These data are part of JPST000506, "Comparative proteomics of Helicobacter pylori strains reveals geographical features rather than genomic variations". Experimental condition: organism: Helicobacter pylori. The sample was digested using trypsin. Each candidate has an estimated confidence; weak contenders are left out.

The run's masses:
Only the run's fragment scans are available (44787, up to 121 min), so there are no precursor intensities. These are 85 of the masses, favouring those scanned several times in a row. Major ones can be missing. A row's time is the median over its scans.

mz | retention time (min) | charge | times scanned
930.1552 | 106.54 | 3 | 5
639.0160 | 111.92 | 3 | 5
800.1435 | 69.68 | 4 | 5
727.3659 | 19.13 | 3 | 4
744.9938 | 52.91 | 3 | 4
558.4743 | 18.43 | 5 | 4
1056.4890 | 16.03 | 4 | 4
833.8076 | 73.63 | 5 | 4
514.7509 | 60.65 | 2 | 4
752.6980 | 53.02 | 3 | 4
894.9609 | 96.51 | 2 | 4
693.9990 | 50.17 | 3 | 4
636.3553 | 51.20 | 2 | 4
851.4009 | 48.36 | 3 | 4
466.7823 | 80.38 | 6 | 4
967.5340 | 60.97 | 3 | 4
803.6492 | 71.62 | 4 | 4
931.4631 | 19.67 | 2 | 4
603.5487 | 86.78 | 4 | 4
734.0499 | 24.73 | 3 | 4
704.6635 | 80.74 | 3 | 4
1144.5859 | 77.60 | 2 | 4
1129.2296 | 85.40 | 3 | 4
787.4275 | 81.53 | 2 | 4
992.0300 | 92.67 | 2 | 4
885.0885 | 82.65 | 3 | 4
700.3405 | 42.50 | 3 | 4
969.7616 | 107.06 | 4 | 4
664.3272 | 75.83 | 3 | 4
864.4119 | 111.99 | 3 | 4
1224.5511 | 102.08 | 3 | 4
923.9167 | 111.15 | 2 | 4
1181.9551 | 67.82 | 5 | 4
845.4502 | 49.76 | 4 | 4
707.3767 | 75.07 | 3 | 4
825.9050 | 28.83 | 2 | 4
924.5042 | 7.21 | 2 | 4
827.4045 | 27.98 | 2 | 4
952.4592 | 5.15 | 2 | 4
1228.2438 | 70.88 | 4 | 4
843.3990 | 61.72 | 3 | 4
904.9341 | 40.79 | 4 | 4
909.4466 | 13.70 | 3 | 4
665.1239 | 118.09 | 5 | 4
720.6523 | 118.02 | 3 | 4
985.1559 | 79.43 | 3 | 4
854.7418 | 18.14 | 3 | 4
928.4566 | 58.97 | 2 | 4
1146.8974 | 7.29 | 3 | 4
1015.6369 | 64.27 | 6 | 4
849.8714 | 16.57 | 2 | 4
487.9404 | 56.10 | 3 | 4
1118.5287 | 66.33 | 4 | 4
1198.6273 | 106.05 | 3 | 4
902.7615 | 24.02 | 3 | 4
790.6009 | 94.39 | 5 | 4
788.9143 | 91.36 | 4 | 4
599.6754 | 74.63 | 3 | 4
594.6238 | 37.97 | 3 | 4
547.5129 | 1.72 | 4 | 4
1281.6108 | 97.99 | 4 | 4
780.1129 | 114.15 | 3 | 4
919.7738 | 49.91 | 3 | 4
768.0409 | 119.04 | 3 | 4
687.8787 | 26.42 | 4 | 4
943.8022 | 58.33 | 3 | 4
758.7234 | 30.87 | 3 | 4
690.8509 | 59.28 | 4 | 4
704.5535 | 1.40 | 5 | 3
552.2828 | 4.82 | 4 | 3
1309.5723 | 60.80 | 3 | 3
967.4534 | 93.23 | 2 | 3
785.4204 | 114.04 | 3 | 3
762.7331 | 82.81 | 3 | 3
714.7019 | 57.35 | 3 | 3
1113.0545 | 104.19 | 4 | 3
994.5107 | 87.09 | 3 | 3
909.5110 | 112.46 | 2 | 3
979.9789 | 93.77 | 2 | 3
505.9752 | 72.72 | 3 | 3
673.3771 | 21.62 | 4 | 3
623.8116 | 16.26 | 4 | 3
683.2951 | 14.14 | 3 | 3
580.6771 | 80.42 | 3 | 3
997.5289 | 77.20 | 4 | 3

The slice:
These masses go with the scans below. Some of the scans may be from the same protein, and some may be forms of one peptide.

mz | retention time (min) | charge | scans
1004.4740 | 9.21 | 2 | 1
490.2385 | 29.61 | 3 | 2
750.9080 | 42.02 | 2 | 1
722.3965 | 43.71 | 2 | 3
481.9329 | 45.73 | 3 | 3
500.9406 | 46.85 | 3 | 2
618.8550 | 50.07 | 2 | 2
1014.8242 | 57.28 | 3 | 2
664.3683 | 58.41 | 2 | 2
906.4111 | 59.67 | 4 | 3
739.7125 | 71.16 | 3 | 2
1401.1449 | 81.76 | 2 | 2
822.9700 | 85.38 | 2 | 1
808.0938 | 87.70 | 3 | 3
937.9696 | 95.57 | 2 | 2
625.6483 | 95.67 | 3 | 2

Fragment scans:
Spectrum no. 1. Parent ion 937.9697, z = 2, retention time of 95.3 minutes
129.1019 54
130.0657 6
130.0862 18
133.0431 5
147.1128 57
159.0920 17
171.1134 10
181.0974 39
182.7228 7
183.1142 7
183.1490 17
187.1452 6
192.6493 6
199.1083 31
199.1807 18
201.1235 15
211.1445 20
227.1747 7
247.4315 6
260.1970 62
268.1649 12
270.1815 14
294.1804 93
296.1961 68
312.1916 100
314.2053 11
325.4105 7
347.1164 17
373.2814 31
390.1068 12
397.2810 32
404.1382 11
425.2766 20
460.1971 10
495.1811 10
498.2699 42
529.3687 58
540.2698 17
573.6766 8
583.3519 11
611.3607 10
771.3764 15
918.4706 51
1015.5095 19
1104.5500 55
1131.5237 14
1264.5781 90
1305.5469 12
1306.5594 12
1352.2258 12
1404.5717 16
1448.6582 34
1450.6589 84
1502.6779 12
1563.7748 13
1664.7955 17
First choice: IPTLWC(cam)WGC(cam)GDGVILK
Match confidence: very high
Matched peaks: 129.1019: y1-H2O; 130.0862: y1-NH3; 133.0431: immonium C(cam); 147.1128: y1; 159.0920: immonium W; 171.1134: internal PT-CO; 181.0974: internal PT-H2O; 183.1490: a2; 199.1083: internal PT; 199.1807: internal IL-CO; 211.1445: b2; 227.1747: internal IL; 260.1970: y2; 270.1815: internal GVI; 294.1804: b3-H2O; 312.1916: b3; 347.1164: internal WC(cam); 373.2814: y3; 390.1068: internal GC(cam)GD; 397.2810: a4; 404.1382: internal C(cam)WG; 425.2766: b4; 460.1971: internal LWC(cam); 498.2699: internal PTLW; 529.3687: y5; 583.3519: a5; 611.3607: b5; 918.4706: y9; 1104.5500: y10; 1264.5781: y11; 1450.6589: y12; 1664.7955: y14

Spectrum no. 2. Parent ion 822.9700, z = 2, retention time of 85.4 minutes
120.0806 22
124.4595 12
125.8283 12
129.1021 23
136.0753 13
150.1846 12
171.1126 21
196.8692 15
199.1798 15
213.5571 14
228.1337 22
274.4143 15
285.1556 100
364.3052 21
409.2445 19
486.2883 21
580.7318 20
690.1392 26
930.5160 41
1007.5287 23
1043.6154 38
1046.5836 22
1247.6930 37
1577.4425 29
First choice: IGNLGFLSAVELNGLK
Match confidence: high
Matched peaks: 120.0806: immonium F; 129.1021: y1-H2O; 171.1126: b2; 228.1337: internal NL; 285.1556: b3; 930.5160: y9; 1043.6154: y10; 1247.6930: y12

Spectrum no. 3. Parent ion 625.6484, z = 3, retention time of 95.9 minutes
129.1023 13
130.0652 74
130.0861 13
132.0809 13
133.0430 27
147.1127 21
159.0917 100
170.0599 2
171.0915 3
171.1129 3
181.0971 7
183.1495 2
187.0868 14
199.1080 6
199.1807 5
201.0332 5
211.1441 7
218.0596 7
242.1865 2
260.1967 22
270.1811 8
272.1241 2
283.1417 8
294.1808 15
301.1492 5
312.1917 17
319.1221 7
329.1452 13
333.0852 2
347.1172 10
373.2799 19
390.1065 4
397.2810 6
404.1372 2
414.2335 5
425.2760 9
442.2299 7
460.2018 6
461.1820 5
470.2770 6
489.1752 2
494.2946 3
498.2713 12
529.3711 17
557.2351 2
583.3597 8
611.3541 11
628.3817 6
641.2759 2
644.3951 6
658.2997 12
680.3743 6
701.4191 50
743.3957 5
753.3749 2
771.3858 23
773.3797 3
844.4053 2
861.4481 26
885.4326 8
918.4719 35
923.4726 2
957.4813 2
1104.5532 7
Same neutral mass as scan 1, at another charge. The peaks in common include scan 1's b4, b5, y1, y2, y3, y5, y9 and y10.
First choice: IPTLWC(cam)WGC(cam)GDGVILK
Match confidence: very high
Matched peaks: 129.1023: y1-H2O; 130.0861: y1-NH3; 133.0430: immonium C(cam); 147.1127: y1; 159.0917: immonium W; 171.1129: internal PT-CO; 181.0971: internal PT-H2O; 183.1495: a2; 199.1080: internal PT; 211.1441: b2; 218.0596: internal GC(cam); 242.1865: y2-H2O; 260.1967: y2; 270.1811: internal GVI; 272.1241: internal DGV; 294.1808: b3-H2O; 312.1917: b3; 319.1221: internal WC(cam)-CO; 329.1452: internal GDGV; 333.0852: internal C(cam)GD; 347.1172: internal WC(cam); 373.2799: y3; 390.1065: internal GC(cam)GD; 397.2810: a4; 404.1372: internal C(cam)WG; 425.2760: b4; 460.2018: internal LWC(cam); 498.2713: internal PTLW; 529.3711: y5; 583.3597: a5; 611.3541: b5; 644.3951: y6; 658.2997: internal PTLWC(cam); 701.4191: y7; 743.3957: a6; 753.3749: b6-H2O; 771.3858: b6; 861.4481: y8; 918.4719: y9; 1104.5532: y10

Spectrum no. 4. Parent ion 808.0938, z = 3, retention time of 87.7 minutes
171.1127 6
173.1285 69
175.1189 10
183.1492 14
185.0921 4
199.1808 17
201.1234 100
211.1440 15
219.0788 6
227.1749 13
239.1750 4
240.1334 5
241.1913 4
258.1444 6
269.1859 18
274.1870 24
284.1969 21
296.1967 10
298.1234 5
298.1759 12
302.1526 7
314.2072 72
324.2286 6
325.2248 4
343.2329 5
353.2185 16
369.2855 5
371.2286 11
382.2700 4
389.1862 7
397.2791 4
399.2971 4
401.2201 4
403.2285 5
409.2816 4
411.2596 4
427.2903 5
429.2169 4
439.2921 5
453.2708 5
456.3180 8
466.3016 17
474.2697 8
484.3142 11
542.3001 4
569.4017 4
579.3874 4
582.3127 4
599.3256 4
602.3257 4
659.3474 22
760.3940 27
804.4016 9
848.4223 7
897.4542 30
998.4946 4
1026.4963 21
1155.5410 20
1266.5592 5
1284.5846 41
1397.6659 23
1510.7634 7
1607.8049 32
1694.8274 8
First choice: SLLLGLMSPIIEEEHTGQAEVR
Match confidence: low
Not ruled out: SILLGLMSPIIEEEHTGQAEVR [low]
The sequence fits with Ile and with Leu.
Matched peaks for the first candidate: 171.1127: internal LG; 173.1285: a2; 175.1189: y1; 183.1492: internal PI-CO; 185.0921: internal SP; 199.1808: internal LL-CO; 201.1234: b2; 211.1440: internal PI; 219.0788: internal MS; 227.1749: internal LL; 274.1870: y2; 284.1969: internal LLG; 296.1967: b3-H2O; 298.1759: internal SPI; 302.1526: internal GLM; 314.2072: b3; 324.2286: internal PII; 389.1862: internal GLMS; 397.2791: internal LLLG; 399.2971: a4; 403.2285: y3; 409.2816: b4-H2O; 411.2596: internal SPII; 427.2903: b4; 429.2169: internal LMSP; 453.2708: internal PIIE; 456.3180: a5; 466.3016: b5-H2O; 474.2697: y4; 484.3142: b5; 579.3874: b6-H2O; 582.3127: internal PIIEE; 602.3257: y5; 659.3474: y6; 760.3940: y7; 804.4016: y14^2; 897.4542: y8; 998.4946: y18^2; 1026.4963: y9; 1155.5410: y10; 1266.5592: y11-H2O; 1284.5846: y11; 1397.6659: y12; 1510.7634: y13; 1607.8049: y14; 1694.8274: y15

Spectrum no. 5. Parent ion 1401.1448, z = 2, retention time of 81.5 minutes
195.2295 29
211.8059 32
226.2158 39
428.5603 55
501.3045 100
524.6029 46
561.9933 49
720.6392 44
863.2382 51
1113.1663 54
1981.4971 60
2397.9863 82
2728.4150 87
First choice: AEC(cam)AELGYNPVDWGGEYEFIPVSAK
Match confidence: low
Matched peaks: 501.3045: y5; 2397.9863: b21

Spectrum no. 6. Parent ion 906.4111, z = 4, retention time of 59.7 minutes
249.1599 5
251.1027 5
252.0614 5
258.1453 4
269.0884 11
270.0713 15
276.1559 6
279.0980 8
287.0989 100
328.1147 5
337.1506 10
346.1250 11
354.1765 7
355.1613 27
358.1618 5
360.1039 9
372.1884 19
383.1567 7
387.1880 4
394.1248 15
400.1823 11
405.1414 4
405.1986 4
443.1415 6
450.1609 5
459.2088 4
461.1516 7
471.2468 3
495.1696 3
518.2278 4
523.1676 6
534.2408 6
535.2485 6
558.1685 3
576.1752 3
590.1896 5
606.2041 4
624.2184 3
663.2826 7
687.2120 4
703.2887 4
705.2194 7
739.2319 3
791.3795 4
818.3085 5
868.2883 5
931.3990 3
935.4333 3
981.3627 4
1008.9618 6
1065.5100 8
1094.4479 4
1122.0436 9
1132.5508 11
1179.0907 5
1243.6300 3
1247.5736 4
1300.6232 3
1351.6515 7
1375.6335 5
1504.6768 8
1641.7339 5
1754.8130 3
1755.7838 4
First choice: GNDIYDDETDEILLFDLHEQDNLNKEEEEK
Match confidence: very high
Matched peaks: 251.1027: internal YD-CO; 258.1453: y2-H2O; 269.0884: b3-H2O; 270.0713: b3-NH3; 276.1559: y2; 279.0980: internal YD; 287.0989: b3; 328.1147: internal DET-H2O; 346.1250: internal DET; 358.1618: internal DEI; 360.1039: internal DDE; 372.1884: a4; 383.1567: b4-NH3; 387.1880: y3-H2O; 394.1248: internal YDD; 400.1823: b4; 405.1986: y3; 459.2088: internal TDEI; 461.1516: internal DDET; 471.2468: internal DEIL; 523.1676: internal YDDE; 534.2408: y4; 663.2826: y5; 791.3795: y6; 935.4333: y15^2; 1008.9618: y16^2; 1065.5100: y17^2; 1122.0436: y18^2; 1132.5508: y9; 1247.5736: y10; 1300.6232: y21^2; 1375.6335: y11; 1504.6768: y12; 1641.7339: y13; 1754.8130: y14

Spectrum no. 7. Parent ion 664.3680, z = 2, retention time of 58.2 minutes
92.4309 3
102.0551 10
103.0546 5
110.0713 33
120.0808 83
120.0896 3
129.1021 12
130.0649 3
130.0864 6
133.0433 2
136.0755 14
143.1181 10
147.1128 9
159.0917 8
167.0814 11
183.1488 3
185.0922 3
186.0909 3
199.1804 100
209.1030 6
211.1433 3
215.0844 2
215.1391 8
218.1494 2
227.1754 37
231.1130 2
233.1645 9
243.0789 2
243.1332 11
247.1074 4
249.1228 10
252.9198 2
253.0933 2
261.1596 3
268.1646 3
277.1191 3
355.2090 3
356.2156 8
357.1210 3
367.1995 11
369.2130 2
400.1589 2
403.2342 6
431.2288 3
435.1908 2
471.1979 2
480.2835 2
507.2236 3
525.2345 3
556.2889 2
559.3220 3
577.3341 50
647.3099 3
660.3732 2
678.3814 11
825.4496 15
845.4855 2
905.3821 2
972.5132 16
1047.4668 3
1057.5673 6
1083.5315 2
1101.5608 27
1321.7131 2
First choice: IIEFFTPLGYK
Match confidence: very high
Matched peaks: 102.0551: immonium E; 120.0808: immonium F; 129.1021: y1-H2O; 130.0864: y1-NH3; 136.0755: immonium Y; 147.1128: y1; 183.1488: internal PL-CO; 199.1804: a2; 211.1433: internal PL; 215.1391: internal IE-CO; 227.1754: b2; 231.1130: internal FT-H2O; 243.1332: internal IE; 249.1228: internal FT; 268.1646: internal PLG; 277.1191: internal EF; 356.2156: b3; 367.1995: y3; 369.2130: internal TPLG; 431.2288: internal PLGY; 480.2835: y4; 525.2345: internal EFFT; 577.3341: y5; 660.3732: y6-H2O; 678.3814: y6; 825.4496: y7; 972.5132: y8; 1101.5608: y9

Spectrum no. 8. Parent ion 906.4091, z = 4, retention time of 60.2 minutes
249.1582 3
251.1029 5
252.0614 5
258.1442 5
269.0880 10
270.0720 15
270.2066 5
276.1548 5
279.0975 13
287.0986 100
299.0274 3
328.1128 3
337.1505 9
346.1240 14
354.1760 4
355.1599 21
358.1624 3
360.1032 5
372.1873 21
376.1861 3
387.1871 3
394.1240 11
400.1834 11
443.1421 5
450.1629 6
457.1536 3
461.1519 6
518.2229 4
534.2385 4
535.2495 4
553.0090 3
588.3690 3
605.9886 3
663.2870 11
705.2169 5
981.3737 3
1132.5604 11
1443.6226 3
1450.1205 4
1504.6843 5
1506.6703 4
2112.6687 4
Same precursor as scan 6. Shared peaks include that scan's b3, b4, y2, y4, y5, y9 and y12.
First choice: GNDIYDDETDEILLFDLHEQDNLNKEEEEK
Match confidence: low
Matched peaks: 251.1029: internal YD-CO; 258.1442: y2-H2O; 269.0880: b3-H2O; 270.0720: b3-NH3; 276.1548: y2; 279.0975: internal YD; 287.0986: b3; 328.1128: internal DET-H2O; 346.1240: internal DET; 358.1624: internal DEI; 360.1032: internal DDE; 372.1873: a4; 376.1861: internal LFD; 387.1871: y3-H2O; 394.1240: internal YDD; 400.1834: b4; 461.1519: internal DDET; 534.2385: y4; 663.2870: y5; 1132.5604: y9; 1504.6843: y12

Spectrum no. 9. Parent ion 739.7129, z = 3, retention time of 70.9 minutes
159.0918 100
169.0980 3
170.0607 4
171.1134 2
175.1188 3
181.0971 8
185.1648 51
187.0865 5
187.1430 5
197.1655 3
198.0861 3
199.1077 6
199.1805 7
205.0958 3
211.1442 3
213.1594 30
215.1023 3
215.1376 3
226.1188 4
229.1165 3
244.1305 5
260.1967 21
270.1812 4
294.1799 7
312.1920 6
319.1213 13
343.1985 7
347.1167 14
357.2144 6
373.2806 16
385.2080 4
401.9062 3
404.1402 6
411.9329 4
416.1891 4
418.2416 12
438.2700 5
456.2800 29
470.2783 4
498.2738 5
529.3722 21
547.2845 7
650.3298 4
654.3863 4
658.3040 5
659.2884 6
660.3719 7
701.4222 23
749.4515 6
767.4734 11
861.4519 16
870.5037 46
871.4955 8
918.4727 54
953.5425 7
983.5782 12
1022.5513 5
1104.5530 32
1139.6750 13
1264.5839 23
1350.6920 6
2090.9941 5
Against scan 1, this peptide measures about 342.19 Da heavier. Recurring here: that scan's y2, y3, y5, y9, y10 and y11. Shifted by that mass: scan 1's b3 to 654.3863 (b6 here), b4 to 767.4734 (b7 here), b5 to 953.5425 (b8 here).
First choice: VDKIPTLWC(cam)WGC(cam)GDGVILK
Match confidence: very high
Matched peaks: 159.0918: immonium W; 171.1134: internal PT-CO; 181.0971: internal PT-H2O; 185.1648: internal VI-CO; 187.1430: y3^2; 199.1077: internal PT; 211.1442: internal IP; 213.1594: internal VI; 215.1023: b2; 215.1376: internal TL; 244.1305: internal DK; 260.1967: y2; 270.1812: internal GVI; 294.1799: internal IPT-H2O; 312.1920: internal IPT; 319.1213: internal WC(cam)-CO; 343.1985: b3; 347.1167: internal WC(cam); 357.2144: internal DKI; 373.2806: y3; 385.2080: internal DGVI; 404.1402: internal C(cam)WG; 438.2700: b4-H2O; 456.2800: b4; 498.2738: internal PTLW; 529.3722: y5; 650.3298: b10^2; 654.3863: b6; 658.3040: internal PTLWC(cam); 701.4222: y7; 749.4515: b7-H2O; 767.4734: b7; 861.4519: y8; 918.4727: y9; 953.5425: b8; 1104.5530: y10; 1264.5839: y11

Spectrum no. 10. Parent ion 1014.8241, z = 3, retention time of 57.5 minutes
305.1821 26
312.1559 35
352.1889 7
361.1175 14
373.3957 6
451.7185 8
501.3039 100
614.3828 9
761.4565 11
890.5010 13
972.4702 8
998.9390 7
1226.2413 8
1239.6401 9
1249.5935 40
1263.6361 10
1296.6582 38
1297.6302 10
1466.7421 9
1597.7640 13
First choice: LKAEC(cam)AELGYNPVDWGGEYEFIPVSAK
Match confidence: high
Matched peaks: 305.1821: y3; 312.1559: internal PVD; 361.1175: internal AEC(cam); 501.3039: y5; 614.3828: y6; 761.4565: y7; 890.5010: y8; 972.4702: b9; 1239.6401: y11; 1249.5935: b11; 1296.6582: y12; 1597.7640: y14

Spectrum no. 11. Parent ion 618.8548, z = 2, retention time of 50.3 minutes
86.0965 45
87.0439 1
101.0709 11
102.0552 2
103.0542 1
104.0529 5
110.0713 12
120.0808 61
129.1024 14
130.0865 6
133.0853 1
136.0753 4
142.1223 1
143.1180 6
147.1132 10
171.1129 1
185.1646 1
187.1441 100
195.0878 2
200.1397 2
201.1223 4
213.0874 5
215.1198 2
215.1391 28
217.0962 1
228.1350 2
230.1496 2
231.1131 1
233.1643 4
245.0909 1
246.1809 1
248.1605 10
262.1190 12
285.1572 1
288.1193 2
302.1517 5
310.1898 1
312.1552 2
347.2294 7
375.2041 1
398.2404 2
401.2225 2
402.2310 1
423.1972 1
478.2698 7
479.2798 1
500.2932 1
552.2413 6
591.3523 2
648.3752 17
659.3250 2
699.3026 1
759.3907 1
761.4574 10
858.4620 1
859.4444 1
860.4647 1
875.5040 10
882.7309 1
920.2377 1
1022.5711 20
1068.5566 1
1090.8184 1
First choice: TLFNLGLMVTK
Match confidence: very high
Matched peaks: 86.0965: immonium L/I; 104.0529: immonium M; 120.0808: immonium F; 129.1024: y1-H2O; 130.0865: y1-NH3; 143.1180: internal LG-CO; 147.1132: y1; 171.1129: internal LG; 187.1441: a2; 200.1397: internal NL-CO; 201.1223: internal VT; 215.1391: b2; 228.1350: internal NL; 230.1496: y2-H2O; 231.1131: internal MV; 248.1605: y2; 262.1190: internal FN; 285.1572: internal NLG; 302.1517: internal GLM; 347.2294: y3; 375.2041: internal LFN; 398.2404: internal NLGL; 401.2225: internal GLMV; 478.2698: y4; 479.2798: y4 M+1; 591.3523: y5; 648.3752: y6; 761.4574: y7; 875.5040: y8; 1022.5711: y9

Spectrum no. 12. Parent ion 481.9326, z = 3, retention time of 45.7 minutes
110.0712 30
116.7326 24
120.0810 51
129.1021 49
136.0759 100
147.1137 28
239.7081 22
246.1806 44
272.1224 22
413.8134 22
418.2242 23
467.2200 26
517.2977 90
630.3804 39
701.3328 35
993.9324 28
First choice: DHTLYALIDGVVK
Match confidence: very high
Matched peaks: 110.0712: immonium H; 129.1021: y1-H2O; 136.0759: immonium Y; 147.1137: y1; 246.1806: y2; 272.1224: internal DGV; 467.2200: b4; 517.2977: y5; 630.3804: y6; 701.3328: b6

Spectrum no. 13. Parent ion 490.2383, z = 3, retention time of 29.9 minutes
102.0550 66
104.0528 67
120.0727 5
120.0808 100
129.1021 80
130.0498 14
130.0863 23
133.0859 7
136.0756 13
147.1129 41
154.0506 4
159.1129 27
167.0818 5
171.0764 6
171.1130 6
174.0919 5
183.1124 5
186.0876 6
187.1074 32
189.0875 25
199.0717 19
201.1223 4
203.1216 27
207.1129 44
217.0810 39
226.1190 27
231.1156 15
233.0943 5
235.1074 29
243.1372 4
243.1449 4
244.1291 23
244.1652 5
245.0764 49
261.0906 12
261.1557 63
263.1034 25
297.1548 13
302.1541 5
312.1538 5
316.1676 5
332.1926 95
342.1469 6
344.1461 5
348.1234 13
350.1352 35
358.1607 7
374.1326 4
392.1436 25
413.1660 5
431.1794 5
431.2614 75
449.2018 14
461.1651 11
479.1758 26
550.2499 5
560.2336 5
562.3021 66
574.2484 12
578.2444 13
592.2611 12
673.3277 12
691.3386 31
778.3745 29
First choice: VSFDELSEMVANK
Match confidence: very high
Matched peaks: 102.0550: immonium E; 104.0528: immonium M; 120.0808: immonium F; 129.1021: y1-H2O; 130.0863: y1-NH3; 147.1129: y1; 159.1129: a2; 171.1130: internal VA; 183.1124: internal LS-H2O; 186.0876: internal AN; 187.1074: b2; 189.0875: internal SE-CO; 199.0717: internal SE-H2O; 201.1223: internal LS; 203.1216: internal MV-CO; 207.1129: internal SF-CO; 217.0810: internal SE; 231.1156: internal MV; 233.0943: internal EM-CO; 235.1074: internal SF; 243.1372: internal EL; 243.1449: y2-H2O; 244.1291: y2-NH3; 245.0764: internal DE; 261.0906: internal EM; 261.1557: y2; 263.1034: internal FD; 302.1541: internal MVA; 316.1676: b3-H2O; 332.1926: y3; 348.1234: internal SEM; 350.1352: internal SFD; 358.1607: internal DEL; 374.1326: internal FDE-H2O; 392.1436: internal FDE; 431.2614: y4; 449.2018: b4; 479.1758: internal SFDE; 550.2499: a5; 560.2336: b5-H2O; 562.3021: y5; 578.2444: b5

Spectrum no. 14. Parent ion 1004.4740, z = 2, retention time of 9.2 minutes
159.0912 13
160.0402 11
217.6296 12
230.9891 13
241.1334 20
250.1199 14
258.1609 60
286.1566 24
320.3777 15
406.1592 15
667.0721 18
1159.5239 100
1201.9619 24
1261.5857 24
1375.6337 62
First choice: WVSFIDTPGHEAFSQMR
Match confidence: low
Matched peaks: 159.0912: immonium W; 258.1609: a2; 286.1566: b2; 1159.5239: y10; 1375.6337: y12

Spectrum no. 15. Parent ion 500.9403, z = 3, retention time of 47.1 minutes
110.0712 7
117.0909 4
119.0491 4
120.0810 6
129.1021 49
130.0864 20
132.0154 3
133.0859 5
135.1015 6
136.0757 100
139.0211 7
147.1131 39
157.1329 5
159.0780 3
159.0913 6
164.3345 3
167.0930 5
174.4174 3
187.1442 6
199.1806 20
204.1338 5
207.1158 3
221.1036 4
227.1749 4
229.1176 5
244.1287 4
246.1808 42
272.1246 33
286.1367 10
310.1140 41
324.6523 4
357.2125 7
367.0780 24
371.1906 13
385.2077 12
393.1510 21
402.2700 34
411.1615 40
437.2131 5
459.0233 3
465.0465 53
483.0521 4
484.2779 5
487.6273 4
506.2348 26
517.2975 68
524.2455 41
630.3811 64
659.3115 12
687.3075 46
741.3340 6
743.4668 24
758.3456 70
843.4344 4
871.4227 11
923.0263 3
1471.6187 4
First choice: (cam)-DHTLYALIDGVVK
Match confidence: low
Not ruled out: DH(cam)TLYALIDGVVK [very low]
The fragments leave the site open.
Matched peaks for the first candidate: 110.0712: immonium H; 129.1021: y1-H2O; 130.0864: y1-NH3; 136.0757: immonium Y; 147.1131: y1; 199.1806: internal LI-CO; 227.1749: internal LI; 229.1176: internal ID; 246.1808: y2; 272.1246: internal DGV; 286.1367: internal IDG; 310.1140: b2; 371.1906: internal DGVV; 385.2077: internal IDGV; 393.1510: b3-H2O; 402.2700: y4; 411.1615: b3; 506.2348: b4-H2O; 517.2975: y5; 524.2455: b4; 630.3811: y6; 659.3115: a5; 687.3075: b5; 743.4668: y7; 758.3456: b6; 843.4344: a7; 871.4227: b7

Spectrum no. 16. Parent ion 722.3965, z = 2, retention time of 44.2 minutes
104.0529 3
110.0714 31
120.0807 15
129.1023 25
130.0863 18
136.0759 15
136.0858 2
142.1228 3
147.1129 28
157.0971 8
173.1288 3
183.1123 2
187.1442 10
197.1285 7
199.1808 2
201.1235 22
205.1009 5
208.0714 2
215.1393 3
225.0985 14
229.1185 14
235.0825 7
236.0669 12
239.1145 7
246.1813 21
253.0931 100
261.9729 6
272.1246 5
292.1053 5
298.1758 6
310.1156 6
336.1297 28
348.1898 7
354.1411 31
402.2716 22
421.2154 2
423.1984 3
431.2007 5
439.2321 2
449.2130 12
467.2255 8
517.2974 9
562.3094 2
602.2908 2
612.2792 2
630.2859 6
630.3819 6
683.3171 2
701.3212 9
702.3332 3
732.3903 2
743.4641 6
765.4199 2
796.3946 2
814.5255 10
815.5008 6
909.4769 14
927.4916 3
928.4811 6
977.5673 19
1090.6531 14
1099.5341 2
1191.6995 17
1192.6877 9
The same neutral mass as scan 12, in a different charge state, but 2 min earlier. Shared peaks include that scan's b4, b6, y1, y2, y5 and y6.
First choice: DHTLYALIDGVVK
Match confidence: very high
Matched peaks: 110.0714: immonium H; 129.1023: y1-H2O; 130.0863: y1-NH3; 136.0759: immonium Y; 147.1129: y1; 157.0971: internal GV; 187.1442: internal TL-CO; 197.1285: internal TL-H2O; 201.1235: internal ID-CO; 215.1393: internal TL; 225.0985: a2; 229.1185: internal ID; 235.0825: b2-H2O; 239.1145: internal HT; 246.1813: y2; 253.0931: b2; 272.1246: internal DGV; 336.1297: b3-H2O; 348.1898: internal LYA; 354.1411: b3; 402.2716: y4; 439.2321: a4; 449.2130: b4-H2O; 467.2255: b4; 517.2974: y5; 602.2908: a5; 612.2792: b5-H2O; 630.2859: b5; 630.3819: y6; 683.3171: b6-H2O; 701.3212: b6; 702.3332: b6 M+1; 743.4641: y7; 796.3946: b7-H2O; 909.4769: b8-H2O; 927.4916: b8; 977.5673: y9; 1090.6531: y10; 1099.5341: b10; 1191.6995: y11; 1192.6877: y11 M+1

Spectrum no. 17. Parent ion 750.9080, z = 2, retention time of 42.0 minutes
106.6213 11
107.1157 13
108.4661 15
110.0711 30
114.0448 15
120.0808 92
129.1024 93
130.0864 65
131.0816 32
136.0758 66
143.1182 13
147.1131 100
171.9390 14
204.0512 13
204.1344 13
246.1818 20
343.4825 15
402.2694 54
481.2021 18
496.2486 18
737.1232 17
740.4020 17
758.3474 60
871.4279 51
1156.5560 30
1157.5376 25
Compared with scan 16, this peptide measures about 57.02 Da heavier. The peaks in common include that scan's y1, y2 and y4. Shifted by that mass: that scan's b6 to 758.3474, b10 to 1156.5560.
First choice: DH(cam)TLYALIDGVVK
Match confidence: low
Not ruled out: D(cam)HTLYALIDGVVK [very low]
The fragments leave the site open.
Matched peaks for the first candidate: 110.0711: immonium H; 129.1024: y1-H2O; 130.0864: y1-NH3; 136.0758: immonium Y; 147.1131: y1; 246.1818: y2; 402.2694: y4; 758.3474: b6; 871.4279: b7; 1156.5560: b10

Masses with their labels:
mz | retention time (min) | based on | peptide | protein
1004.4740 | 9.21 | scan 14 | WVSFIDTPGHEAFSQMR (uncertain) | infB, if the peptide is right
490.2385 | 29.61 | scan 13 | VSFDELSEMVANK | infB
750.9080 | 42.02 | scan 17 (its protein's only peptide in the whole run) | DH(cam)TLYALIDGVVK (uncertain) | rpmA, if the peptide is right (rests on one peptide)
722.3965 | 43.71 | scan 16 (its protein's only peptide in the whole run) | DHTLYALIDGVVK | rpmA (rests on one peptide)
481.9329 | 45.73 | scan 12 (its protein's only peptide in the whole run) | DHTLYALIDGVVK | rpmA (rests on one peptide)
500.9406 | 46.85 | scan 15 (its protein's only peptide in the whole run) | (cam)-DHTLYALIDGVVK (only a guess) | rpmA, if the peptide is right (rests on one peptide)
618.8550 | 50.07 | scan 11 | TLFNLGLMVTK | infB
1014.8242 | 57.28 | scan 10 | LKAEC(cam)AELGYNPVDWGGEYEFIPVSAK | infB
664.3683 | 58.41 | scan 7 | IIEFFTPLGYK | pheS
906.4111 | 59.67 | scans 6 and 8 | GNDIYDDETDEILLFDLHEQDNLNKEEEEK | infB
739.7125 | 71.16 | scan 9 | VDKIPTLWC(cam)WGC(cam)GDGVILK | oorB
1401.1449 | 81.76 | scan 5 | AEC(cam)AELGYNPVDWGGEYEFIPVSAK (uncertain) | infB, if the peptide is right
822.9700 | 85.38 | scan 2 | IGNLGFLSAVELNGLK | ppnK
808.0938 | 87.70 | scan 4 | SLLLGLMSPIIEEEHTGQAEVR (I or L uncertain) | infB
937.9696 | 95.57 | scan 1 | IPTLWC(cam)WGC(cam)GDGVILK | oorB
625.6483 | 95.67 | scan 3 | IPTLWC(cam)WGC(cam)GDGVILK | oorB

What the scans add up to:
- Scans 1, 3 and 9: 2 peptides of OorB subunit of 2-oxoglutarate:acceptor oxidoreductase (oorB, O68229). These scans cover residues 11-29 of its 274 residues.
- Scans 4, 6, 10, 11 and 13: 5 peptides of Translation initiation factor IF-2 (infB, A0A1C9ZNP4). These scans cover residues 295-324, 396-406, 568-594, 730-742 and 839-860 of its 948 residues. Scans 5, 8 and 14 may belong here too.